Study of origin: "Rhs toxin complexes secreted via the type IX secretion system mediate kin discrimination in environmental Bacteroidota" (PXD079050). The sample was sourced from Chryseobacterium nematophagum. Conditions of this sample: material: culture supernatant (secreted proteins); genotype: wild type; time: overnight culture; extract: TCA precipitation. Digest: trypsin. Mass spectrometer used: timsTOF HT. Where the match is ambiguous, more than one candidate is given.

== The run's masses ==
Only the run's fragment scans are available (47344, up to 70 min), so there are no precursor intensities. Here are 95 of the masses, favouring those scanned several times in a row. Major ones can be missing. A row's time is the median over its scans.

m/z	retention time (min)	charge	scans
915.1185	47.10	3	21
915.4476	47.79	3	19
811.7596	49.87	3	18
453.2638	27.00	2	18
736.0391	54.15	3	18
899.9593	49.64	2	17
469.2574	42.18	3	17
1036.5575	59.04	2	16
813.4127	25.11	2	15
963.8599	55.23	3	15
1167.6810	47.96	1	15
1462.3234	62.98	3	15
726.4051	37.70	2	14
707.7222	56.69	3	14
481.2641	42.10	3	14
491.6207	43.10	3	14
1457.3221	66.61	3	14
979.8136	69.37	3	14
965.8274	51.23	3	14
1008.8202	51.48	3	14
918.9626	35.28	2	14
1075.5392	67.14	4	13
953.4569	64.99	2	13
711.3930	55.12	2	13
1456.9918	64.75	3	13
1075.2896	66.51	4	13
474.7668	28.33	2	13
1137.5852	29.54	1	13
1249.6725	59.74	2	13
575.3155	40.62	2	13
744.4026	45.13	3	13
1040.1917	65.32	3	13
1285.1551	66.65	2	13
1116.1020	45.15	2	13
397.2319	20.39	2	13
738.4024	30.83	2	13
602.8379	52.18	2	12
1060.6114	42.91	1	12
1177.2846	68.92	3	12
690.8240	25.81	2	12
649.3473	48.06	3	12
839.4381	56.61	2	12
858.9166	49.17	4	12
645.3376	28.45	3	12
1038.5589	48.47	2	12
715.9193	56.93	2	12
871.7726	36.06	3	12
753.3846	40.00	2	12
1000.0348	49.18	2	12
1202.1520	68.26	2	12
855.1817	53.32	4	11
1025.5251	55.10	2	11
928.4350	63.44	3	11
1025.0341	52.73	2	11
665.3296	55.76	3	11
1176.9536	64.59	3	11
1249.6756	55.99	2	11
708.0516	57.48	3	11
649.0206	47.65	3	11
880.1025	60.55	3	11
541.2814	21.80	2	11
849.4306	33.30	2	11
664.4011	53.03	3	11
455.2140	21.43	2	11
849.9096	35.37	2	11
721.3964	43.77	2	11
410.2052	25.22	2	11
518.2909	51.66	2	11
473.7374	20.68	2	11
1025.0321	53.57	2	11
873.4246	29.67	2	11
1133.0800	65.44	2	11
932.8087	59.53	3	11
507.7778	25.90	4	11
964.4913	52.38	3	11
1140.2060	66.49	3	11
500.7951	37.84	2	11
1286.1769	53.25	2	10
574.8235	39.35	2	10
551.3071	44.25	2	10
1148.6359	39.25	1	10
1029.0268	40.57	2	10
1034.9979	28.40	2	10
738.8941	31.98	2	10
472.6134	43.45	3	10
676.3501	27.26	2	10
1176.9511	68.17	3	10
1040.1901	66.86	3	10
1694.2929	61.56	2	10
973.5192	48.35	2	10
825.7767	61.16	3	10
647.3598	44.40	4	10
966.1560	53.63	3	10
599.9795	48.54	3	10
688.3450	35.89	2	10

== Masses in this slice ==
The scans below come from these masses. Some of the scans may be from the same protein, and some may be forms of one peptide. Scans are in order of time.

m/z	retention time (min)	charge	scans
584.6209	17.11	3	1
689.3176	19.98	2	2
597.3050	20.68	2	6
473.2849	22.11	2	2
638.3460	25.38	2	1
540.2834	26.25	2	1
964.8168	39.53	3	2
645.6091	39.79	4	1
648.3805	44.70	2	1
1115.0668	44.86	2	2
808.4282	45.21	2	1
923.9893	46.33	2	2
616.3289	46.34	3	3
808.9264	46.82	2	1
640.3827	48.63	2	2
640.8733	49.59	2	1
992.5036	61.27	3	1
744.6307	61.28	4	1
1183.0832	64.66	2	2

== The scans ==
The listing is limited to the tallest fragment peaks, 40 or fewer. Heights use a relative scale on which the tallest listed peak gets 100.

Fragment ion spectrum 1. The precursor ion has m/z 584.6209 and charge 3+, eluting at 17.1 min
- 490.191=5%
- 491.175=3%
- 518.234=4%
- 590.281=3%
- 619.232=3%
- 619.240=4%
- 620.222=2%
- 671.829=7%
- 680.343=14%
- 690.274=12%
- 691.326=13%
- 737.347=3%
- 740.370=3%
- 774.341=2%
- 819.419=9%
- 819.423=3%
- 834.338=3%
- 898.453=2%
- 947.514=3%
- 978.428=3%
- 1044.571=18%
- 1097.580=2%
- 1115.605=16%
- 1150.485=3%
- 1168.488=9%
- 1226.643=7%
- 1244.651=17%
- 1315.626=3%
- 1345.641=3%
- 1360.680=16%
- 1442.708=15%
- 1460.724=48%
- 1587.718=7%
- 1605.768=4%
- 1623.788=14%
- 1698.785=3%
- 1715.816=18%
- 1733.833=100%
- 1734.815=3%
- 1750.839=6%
Fragment ions: 490.191: b4-18; 491.175: b4-17; 590.281: y5; 619.232: b5-18; 620.222: b5-17; 671.829: y12-17(2+); 680.343: y12(2+); 690.274: b6-18; 691.326: y6; 737.347: b13-18(2+); 819.419: y7; 947.514: y8; 1044.571: y9; 1115.605: y10; 1226.643: y11-18; 1244.651: y11; 1442.708: y13-18; 1460.724: y13; 1587.718: b14-18; 1623.788: y14
Sequences that fit: {"QYTDEAPKKTAEENK": "99%"}

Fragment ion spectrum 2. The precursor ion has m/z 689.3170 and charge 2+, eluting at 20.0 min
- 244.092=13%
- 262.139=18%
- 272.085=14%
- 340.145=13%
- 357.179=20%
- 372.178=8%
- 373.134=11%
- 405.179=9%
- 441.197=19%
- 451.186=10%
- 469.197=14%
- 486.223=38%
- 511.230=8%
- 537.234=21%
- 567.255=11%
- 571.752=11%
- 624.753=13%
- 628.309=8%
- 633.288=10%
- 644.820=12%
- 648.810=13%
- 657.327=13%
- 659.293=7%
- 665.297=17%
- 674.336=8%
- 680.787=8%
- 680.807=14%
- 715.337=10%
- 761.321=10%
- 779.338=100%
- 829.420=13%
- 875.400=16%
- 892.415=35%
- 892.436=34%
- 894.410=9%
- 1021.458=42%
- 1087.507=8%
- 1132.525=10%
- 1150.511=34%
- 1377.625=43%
Fragment ions: 244.092: internal-NE; 262.139: y2; 340.145: b3-17; 357.179: b3; 372.178: internal-EEI; 373.134: internal-NEE; 469.197: b4-17; 486.223: b4; 511.230: y8(2+); 537.234: y4; 665.297: y5; 680.807: precursor-17(2+); 715.337: y6-64; 761.321: y6-18; 779.338: y6; 875.400: y7-17; 892.415: y7; 1021.458: y8; 1150.511: y9
Sequences that fit: {"LNEEINQM(+15.99)QDK": "99%"}

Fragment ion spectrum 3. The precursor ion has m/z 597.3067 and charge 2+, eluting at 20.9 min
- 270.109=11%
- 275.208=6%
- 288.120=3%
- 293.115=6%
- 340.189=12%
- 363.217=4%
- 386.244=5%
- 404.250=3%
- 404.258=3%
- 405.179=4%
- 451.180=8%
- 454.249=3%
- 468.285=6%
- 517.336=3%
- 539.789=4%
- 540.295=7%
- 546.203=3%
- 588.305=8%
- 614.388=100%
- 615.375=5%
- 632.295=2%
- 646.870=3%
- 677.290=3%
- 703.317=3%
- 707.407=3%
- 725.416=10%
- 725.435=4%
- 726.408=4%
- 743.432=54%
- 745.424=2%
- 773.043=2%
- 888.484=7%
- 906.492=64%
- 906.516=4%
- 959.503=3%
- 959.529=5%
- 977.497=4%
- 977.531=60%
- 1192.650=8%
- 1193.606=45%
Fragment ions: 270.109: b3-18; 275.208: y2; 288.120: b3; 293.115: internal-YE; 340.189: internal-EPI; 363.217: y6-18(2+); 386.244: y3-18; 404.250: y3; 451.180: b4; 468.285: internal-PIEK; 517.336: y4; 539.789: y9(2+); 588.305: precursor-18(2+); 614.388: y5; 725.416: y6-18; 726.408: y6-17; 743.432: y6; 888.484: y7-18; 906.492: y7; 959.529: y8-18; 977.531: y8; 1193.606: precursor
Sequences that fit: {"DTAYEPIEKK": "99%"}

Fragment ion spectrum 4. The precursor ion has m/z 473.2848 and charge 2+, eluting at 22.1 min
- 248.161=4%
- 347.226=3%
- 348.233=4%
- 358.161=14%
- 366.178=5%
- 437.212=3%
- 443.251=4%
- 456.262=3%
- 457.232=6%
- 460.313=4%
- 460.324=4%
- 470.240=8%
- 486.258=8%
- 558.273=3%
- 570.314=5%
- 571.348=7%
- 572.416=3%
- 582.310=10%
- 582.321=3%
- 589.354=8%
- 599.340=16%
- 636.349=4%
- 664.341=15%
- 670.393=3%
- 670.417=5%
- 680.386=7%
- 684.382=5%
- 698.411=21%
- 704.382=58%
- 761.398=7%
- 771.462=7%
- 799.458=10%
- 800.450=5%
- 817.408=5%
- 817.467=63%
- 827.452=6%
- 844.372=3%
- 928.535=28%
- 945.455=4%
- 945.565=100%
Fragment ions: 248.161: y2; 347.226: y3; 358.161: internal-LN(+0.98)E; 443.251: internal-EIVT; 457.232: internal-N(+0.98)EIV; 460.313: y4; 486.258: b4; 571.348: y5-18; 582.310: b5-17; 589.354: y5; 599.340: b5; 670.417: a6; 698.411: b6; 704.382: y6; 771.462: a7; 799.458: b7; 817.467: y7; 945.565: precursor
Sequences that fit: {"KLN(+0.98)EIVTK": "99%"}

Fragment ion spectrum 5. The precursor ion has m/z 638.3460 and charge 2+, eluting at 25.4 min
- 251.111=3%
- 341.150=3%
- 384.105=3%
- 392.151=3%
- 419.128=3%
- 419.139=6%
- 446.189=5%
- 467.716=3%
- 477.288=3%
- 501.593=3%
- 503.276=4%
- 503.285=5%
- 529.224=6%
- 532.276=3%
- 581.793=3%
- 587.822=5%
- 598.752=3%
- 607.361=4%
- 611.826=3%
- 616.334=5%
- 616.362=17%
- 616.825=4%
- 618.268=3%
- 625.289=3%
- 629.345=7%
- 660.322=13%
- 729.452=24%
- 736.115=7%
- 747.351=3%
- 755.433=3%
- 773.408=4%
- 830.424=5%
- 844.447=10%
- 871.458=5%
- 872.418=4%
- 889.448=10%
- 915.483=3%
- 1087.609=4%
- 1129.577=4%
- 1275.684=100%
Fragment ions: 419.139: b4; 446.189: internal-SDN(+0.98)K; 503.285: y5; 529.224: b5-18; 587.822: y11(2+); 616.362: y6; 629.345: precursor-18(2+); 660.322: b6; 729.452: y7; 773.408: b7; 844.447: b8; 1087.609: y10; 1129.577: b11; 1275.684: precursor
Sequences that fit: {"TSDN(+0.98)KIIAVDAK": "95%"}

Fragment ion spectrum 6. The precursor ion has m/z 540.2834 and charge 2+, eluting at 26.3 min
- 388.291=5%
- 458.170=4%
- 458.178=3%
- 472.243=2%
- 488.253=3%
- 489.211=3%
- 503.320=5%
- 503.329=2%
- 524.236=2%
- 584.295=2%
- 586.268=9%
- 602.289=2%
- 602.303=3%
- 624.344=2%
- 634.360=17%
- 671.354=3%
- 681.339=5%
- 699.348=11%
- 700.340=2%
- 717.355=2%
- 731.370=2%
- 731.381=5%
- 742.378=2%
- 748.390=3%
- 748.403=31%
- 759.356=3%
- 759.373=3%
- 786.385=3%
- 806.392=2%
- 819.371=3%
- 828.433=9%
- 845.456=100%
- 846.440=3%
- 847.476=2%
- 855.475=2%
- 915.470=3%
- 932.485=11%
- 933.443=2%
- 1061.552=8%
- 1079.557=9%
Fragment ions: 388.291: y3; 458.170: internal-PNMD; 488.253: internal-MDKL; 489.211: internal-NMDK; 503.320: y4; 586.268: internal-PNMDK; 634.360: y5; 699.348: internal-PNMDKL; 731.370: y6-17; 748.403: y6; 828.433: y7-17; 845.456: y7; 915.470: y8-17; 932.485: y8; 933.443: b8; 1079.557: precursor
Sequences that fit: {"FSPNMDKLK": "99%"}

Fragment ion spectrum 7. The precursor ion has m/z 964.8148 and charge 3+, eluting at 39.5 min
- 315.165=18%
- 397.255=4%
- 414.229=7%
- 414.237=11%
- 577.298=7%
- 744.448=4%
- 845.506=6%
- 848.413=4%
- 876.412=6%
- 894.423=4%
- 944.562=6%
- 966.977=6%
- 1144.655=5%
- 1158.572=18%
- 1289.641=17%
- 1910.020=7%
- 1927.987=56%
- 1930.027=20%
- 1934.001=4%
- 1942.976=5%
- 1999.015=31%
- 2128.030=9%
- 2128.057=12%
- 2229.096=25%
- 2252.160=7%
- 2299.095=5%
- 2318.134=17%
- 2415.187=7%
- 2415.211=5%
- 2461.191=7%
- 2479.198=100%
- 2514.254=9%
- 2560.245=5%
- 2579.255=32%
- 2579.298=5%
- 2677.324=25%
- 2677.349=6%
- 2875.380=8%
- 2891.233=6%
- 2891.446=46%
Fragment ions: 315.165: b3; 397.255: y3; 414.237: b4; 577.298: b5; 744.448: y6; 845.506: y7; 876.412: b8-18; 894.423: b8; 944.562: y8; 1144.655: y10; 1158.572: y21(2+); 1289.641: y23(2+); 1999.015: y18; 2128.057: y19; 2229.096: y20; 2299.095: y21-17; 2415.211: y22-64; 2461.191: y22-18; 2479.198: y22; 2514.254: y23-64; 2560.245: y23-18; 2677.324: y24
Sequences that fit: {"NTVVYSTEGGM(+15.99)DIEHVAEVTPHLIHK": "90%"}

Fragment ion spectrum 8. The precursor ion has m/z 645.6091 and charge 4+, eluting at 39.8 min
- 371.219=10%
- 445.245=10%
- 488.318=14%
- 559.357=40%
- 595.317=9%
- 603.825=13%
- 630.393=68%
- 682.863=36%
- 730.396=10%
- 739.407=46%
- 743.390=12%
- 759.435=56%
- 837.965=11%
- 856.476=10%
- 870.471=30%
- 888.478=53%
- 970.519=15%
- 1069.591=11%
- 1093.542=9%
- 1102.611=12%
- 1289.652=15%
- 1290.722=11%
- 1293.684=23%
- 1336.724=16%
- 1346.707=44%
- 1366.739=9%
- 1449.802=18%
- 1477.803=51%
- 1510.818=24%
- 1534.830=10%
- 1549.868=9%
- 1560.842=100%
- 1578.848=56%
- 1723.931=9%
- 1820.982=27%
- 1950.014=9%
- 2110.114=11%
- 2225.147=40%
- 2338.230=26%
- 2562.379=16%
Fragment ions: 371.219: y7-18(2+); 488.318: y4; 559.357: y5; 595.317: b11-17(2+); 603.825: b11(2+); 630.393: y6; 682.863: b13(2+); 730.396: b14-18(2+); 739.407: b14(2+); 743.390: b7; 759.435: y7; 837.965: b16-17(2+); 856.476: b8; 870.471: y8-18; 888.478: y8; 970.519: b9; 1069.591: b10; 1102.611: y10; 1293.684: b12; 1346.707: b13-18; 1449.802: a14; 1477.803: b14; 1510.818: y14; 1560.842: b15-18; 1578.848: b15; 1723.931: y16; 1820.982: b17; 1950.014: b18; 2110.114: y20; 2225.147: y21; 2338.230: y22
Sequences that fit: {"KIIDESGLNVHSAITLEEAANKVK": "99%"}

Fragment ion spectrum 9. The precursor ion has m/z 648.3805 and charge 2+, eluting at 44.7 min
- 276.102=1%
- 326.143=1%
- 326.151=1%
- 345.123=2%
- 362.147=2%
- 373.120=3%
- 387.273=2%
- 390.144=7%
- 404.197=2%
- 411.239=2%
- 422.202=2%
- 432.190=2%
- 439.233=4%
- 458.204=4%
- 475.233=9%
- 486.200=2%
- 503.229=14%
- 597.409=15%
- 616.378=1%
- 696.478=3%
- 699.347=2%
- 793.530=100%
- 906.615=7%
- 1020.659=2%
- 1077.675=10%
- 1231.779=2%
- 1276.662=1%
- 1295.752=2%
Fragment ions: 276.102: b3; 362.147: a4; 373.120: b4-17; 387.273: y3; 390.144: b4; 432.190: internal-M(+15.99)GNI; 439.233: b5-64; 475.233: a5; 486.200: b5-17; 503.229: b5; 597.409: y5; 616.378: precursor-64(2+); 696.478: y6; 699.347: b7; 793.530: y7; 906.615: y8; 1020.659: y9; 1077.675: y10; 1295.752: precursor
Sequences that fit: {"AM(+15.99)GNIPVPIIVR": "99%"}

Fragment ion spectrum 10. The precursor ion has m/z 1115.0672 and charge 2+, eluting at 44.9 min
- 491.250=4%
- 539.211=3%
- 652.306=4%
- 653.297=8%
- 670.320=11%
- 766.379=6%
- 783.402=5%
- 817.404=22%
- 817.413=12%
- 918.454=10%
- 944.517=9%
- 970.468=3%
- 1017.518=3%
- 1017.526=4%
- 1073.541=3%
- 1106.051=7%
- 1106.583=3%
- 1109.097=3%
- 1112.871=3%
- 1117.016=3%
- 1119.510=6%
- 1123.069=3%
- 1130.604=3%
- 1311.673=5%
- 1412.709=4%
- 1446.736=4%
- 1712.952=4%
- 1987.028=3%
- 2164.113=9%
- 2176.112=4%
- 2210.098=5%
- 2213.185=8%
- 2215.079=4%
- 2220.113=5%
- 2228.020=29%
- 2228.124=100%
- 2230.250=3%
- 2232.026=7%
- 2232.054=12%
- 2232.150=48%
Fragment ions: 491.250: y5; 539.211: b5-18; 652.306: b6-18; 653.297: b6-17; 670.320: b6; 766.379: b7-17; 783.402: b7; 817.404: y8; 918.454: y9; 1017.518: y10; 1106.051: precursor-18(2+); 1130.604: y11; 1311.673: b12; 1412.709: b13; 1446.736: y14
Sequences that fit: {"ENAQNIIGMQLVTPQTSAEGK": "90%"}

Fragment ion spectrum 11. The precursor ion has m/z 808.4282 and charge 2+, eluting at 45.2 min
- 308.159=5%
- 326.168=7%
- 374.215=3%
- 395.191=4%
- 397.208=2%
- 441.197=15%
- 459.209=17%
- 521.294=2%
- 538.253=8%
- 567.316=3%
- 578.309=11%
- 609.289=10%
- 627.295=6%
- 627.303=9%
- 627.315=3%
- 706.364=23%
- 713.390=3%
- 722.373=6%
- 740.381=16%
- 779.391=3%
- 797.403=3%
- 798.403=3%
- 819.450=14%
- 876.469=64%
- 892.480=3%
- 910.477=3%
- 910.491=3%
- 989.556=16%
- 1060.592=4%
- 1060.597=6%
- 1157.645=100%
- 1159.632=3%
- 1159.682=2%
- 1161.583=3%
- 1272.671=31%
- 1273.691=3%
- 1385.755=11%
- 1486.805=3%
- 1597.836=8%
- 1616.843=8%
Fragment ions: 326.168: b3-18; 374.215: y3; 397.208: internal-IDPA; 441.197: b4-18; 459.209: b4; 538.253: b5-18; 578.309: y5; 609.289: b6-18; 627.295: b6; 706.364: y6; 722.373: b7-18; 740.381: b7; 779.391: b8-18; 797.403: b8; 798.403: b8 iso1; 819.450: y7; 876.469: y8; 892.480: b9-18; 910.491: b9; 989.556: y9; 1060.592: y10; 1157.645: y11; 1272.671: y12; 1385.755: y13; 1486.805: y14
Sequences that fit: {"ETIDPALGLQGFQAR": "99%"}

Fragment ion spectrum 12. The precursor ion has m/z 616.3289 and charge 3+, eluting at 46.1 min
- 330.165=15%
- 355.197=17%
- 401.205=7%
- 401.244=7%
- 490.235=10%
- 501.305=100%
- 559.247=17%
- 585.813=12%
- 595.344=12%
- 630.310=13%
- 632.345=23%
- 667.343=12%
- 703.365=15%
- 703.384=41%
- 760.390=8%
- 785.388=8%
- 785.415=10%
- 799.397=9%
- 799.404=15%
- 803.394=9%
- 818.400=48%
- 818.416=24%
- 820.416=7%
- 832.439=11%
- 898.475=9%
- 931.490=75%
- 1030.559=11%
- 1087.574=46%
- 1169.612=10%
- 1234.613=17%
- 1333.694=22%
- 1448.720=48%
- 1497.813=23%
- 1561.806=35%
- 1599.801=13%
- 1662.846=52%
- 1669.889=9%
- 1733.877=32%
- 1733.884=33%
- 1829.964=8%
Fragment ions: 330.165: internal-TLD; 355.197: internal-PEK; 401.205: internal-ATLD; 501.305: y4; 595.344: b6-18; 632.345: y5; 667.343: y12(2+); 703.384: y6; 760.390: b7; 799.404: b8-18; 818.400: y7; 898.475: b9-18; 931.490: y8; 1030.559: y9; 1087.574: y10; 1234.613: y11; 1333.694: y12; 1448.720: y13; 1561.806: y14; 1662.846: y15; 1669.889: y16-64; 1733.884: y16
Sequences that fit: {"IATLDVM(+15.99)GVLDAMPEKK": "99%"}

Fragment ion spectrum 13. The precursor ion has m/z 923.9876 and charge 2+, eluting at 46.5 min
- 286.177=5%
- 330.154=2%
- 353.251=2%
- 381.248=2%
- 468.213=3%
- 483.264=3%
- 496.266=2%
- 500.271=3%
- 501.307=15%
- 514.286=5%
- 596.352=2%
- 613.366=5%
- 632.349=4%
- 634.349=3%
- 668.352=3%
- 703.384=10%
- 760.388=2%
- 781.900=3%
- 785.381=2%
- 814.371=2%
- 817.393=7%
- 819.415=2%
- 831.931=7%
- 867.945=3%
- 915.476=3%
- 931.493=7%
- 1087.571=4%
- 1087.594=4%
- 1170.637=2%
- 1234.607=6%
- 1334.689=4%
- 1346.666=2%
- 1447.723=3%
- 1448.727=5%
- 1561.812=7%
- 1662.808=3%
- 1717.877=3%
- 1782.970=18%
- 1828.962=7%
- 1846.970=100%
Same neutral mass as scan 12, in a different charge state and at about the same time. Shared peaks include scan 12's y4, y5, y6, y8, y10, y11, y13 and y14.
Fragment ions: 286.177: b3; 381.248: b4-18; 501.307: y4; 514.286: b5; 613.366: b6; 632.349: y5; 703.384: y6; 760.388: b7; 831.931: y15(2+); 915.476: precursor-17(2+); 931.493: y8; 1087.571: y10; 1234.607: y11; 1346.666: b13; 1448.727: y13; 1561.812: y14; 1846.970: precursor
Sequences that fit: {"IATLDVM(+15.99)GVLDAMPEKK": "99%"}

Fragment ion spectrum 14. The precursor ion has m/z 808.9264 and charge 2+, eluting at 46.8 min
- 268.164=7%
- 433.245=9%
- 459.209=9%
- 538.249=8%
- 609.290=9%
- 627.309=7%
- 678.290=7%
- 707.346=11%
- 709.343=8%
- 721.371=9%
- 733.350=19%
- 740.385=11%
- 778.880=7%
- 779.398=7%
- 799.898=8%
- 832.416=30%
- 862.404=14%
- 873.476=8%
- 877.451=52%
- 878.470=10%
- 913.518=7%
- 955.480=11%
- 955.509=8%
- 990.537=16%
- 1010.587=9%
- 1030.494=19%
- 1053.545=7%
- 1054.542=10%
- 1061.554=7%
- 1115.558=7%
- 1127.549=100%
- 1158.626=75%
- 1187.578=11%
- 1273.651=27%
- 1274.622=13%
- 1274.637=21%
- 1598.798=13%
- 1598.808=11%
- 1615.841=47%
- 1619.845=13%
Fragment ions: 459.209: b4; 538.249: b5-18; 609.290: b6-18; 707.346: y6; 740.385: b7; 779.398: b8-18; 877.451: y8; 990.537: y9; 1158.626: y11; 1273.651: y12
Sequences that fit: {"ETIDPALGLQ(+0.98)GFQAR": "45%", "ETIDPALGLQGFQ(+0.98)AR": "40%"}

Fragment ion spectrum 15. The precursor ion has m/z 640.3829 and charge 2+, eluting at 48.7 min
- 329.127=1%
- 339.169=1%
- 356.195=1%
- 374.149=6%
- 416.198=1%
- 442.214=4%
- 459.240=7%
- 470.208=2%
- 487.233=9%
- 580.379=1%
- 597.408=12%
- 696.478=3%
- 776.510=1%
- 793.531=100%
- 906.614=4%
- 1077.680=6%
Relative to scan 9, this peptide measures about 16.00 Da lighter. The peaks in common include scan 9's y5, y6, y7, y8 and y10. Moved by the same mass: scan 9's b4 to 374.149, b5 to 487.233.
Fragment ions: 374.149: b4; 416.198: internal-MGNI; 459.240: a5; 470.208: b5-17; 487.233: b5; 580.379: y5-17; 597.408: y5; 696.478: y6; 776.510: y7-17; 793.531: y7; 906.614: y8; 1077.680: y10
Sequences that fit: {"AMGNIPVPIIVR": "90%"}

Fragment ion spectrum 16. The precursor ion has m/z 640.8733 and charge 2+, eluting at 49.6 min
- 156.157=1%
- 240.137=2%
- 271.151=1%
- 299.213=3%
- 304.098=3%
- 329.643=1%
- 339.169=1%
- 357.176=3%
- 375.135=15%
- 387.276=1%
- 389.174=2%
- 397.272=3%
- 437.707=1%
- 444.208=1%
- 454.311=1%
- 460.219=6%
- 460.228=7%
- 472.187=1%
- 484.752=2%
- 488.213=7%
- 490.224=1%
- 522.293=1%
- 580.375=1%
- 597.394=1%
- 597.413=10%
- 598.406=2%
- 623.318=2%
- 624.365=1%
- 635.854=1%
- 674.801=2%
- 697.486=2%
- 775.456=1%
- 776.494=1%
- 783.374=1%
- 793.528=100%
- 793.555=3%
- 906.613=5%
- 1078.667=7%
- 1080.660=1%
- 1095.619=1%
Compared with scan 15, the neutral mass is about 0.98 Da heavier. Shared peaks include scan 15's y5, y7 and y8. Moved by the same mass: scan 15's b4 to 375.135, b5 to 488.213, y10 to 1078.667.
Fragment ions: 304.098: internal-MGN(+0.98); 375.135: b4; 387.276: y3; 397.272: y7(2+); 488.213: b5; 580.375: y5-17; 597.413: y5; 776.494: y7-17; 793.528: y7; 906.613: y8; 1078.667: y10
Sequences that fit: {"AMGN(+0.98)IPVPIIVR": "85%"}

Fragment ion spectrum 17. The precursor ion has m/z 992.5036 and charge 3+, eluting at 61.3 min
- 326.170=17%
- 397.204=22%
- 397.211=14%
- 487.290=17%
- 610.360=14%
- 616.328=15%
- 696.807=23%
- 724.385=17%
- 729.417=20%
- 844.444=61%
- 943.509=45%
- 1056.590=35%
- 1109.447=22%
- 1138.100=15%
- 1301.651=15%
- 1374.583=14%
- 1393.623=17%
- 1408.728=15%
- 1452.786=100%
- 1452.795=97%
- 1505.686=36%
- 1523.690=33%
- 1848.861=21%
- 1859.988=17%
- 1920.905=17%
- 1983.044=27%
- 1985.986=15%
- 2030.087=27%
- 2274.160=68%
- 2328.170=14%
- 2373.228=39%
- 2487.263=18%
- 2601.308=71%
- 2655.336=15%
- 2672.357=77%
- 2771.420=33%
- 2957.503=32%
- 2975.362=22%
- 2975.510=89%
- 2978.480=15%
Fragment ions: 1859.988: y18; 2030.087: y20; 2274.160: y22; 2373.228: y23; 2487.263: y24; 2601.308: y25; 2655.336: y26-17; 2672.357: y26; 2771.420: y27; 2975.510: precursor
Sequences that fit: {"GFVANNVDEAVAAAEKLTTETGAQGWVVK": "90%"}

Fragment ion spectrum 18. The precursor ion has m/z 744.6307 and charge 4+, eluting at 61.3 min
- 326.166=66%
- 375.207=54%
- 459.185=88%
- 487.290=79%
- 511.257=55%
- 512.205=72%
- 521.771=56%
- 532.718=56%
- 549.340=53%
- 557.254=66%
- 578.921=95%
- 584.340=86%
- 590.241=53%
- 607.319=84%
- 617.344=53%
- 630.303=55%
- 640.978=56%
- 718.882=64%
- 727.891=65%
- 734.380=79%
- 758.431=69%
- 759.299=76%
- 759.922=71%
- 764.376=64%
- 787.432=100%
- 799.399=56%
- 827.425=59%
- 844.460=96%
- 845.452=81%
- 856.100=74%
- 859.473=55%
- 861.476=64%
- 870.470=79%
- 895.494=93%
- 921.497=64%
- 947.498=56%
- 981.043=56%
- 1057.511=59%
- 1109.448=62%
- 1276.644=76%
Fragment ions: 375.207: b4; 630.303: y12-17(2+); 787.432: y7; 827.425: y8-17; 844.460: y8; 859.473: y16(2+); 921.497: y18-18(2+); 1057.511: y10-17; 1276.644: y12
Sequences that fit: {"GFVANNVDEAVAAAEKLTTETGAQGWVVK": "60%"}

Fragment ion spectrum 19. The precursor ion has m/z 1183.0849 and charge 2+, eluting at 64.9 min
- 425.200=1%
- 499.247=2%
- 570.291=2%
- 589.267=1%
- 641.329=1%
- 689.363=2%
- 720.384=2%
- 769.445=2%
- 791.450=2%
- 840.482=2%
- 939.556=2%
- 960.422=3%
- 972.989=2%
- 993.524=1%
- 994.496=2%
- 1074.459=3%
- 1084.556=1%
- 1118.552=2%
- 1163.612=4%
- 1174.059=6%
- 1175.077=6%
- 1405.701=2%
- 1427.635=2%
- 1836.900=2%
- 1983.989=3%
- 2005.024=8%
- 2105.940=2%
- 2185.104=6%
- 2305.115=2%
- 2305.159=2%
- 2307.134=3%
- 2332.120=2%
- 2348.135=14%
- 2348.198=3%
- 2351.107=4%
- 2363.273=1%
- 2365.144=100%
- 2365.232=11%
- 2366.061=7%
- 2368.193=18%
Fragment ions: 499.247: b5; 570.291: b6; 720.384: y6; 960.422: b9; 993.524: y9; 1074.459: b10; 1163.612: y11; 1174.059: precursor-18(2+); 1405.701: y14; 2105.940: b21
Sequences that fit: {"LDGNVAC(+57.02)MVNGAGLAMATMDIIK": "90%"}

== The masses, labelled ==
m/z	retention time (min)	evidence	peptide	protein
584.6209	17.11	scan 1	QYTDEAPKKTAEENK	OmpH family outer membrane protein (A0A3M7LE65)
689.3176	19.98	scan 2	LNEEINQM(+15.99)QDK	OmpH family outer membrane protein (A0A3M7LE65)
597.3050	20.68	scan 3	DTAYEPIEKK	OmpH family outer membrane protein (A0A3M7LE65)
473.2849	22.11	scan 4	KLN(+0.98)EIVTK	OmpH family outer membrane protein (A0A3M7LE65)
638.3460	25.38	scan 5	TSDN(+0.98)KIIAVDAK	sucC
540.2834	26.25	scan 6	FSPNMDKLK	sucC
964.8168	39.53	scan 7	NTVVYSTEGGM(+15.99)DIEHVAEVTPHLIHK	sucC
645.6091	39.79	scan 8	KIIDESGLNVHSAITLEEAANKVK	sucC
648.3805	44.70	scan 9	AM(+15.99)GNIPVPIIVR	sucC
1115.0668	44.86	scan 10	ENAQNIIGMQLVTPQTSAEGK	sucC
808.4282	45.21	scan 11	ETIDPALGLQGFQAR	sucC
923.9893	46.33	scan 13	IATLDVM(+15.99)GVLDAMPEKK	OmpH family outer membrane protein (A0A3M7LE65)
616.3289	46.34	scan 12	IATLDVM(+15.99)GVLDAMPEKK	OmpH family outer membrane protein (A0A3M7LE65)
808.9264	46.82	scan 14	ETIDPALGLQ(+0.98)GFQAR (site uncertain)	sucC
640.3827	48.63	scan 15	AMGNIPVPIIVR	sucC
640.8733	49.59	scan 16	AMGN(+0.98)IPVPIIVR	sucC
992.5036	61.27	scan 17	GFVANNVDEAVAAAEKLTTETGAQGWVVK	sucC
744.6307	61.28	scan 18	GFVANNVDEAVAAAEKLTTETGAQGWVVK (uncertain)	sucC, if the peptide is right
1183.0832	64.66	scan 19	LDGNVAC(+57.02)MVNGAGLAMATMDIIK	sucC

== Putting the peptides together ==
- Scans 1, 2, 3, 4, 12 and 13: 5 peptides of OmpH family outer membrane protein (D1631_04805, A0A3M7LE65). These scans cover residues 25-41, 71-85, 94-104 and 114-130 of its 166 residues.
- Scans 5, 6, 7, 8, 9, 10, 11, 14, 15, 16, 17 and 19: 9 peptides of Succinate--CoA ligase [ADP-forming] subunit beta (sucC, A0A3M7L5H1). These scans cover residues 22-50, 66-95, 130-170, 213-224, 264-286, 347-358 and 369-392 of its 396 residues. Scan 18 may belong here too.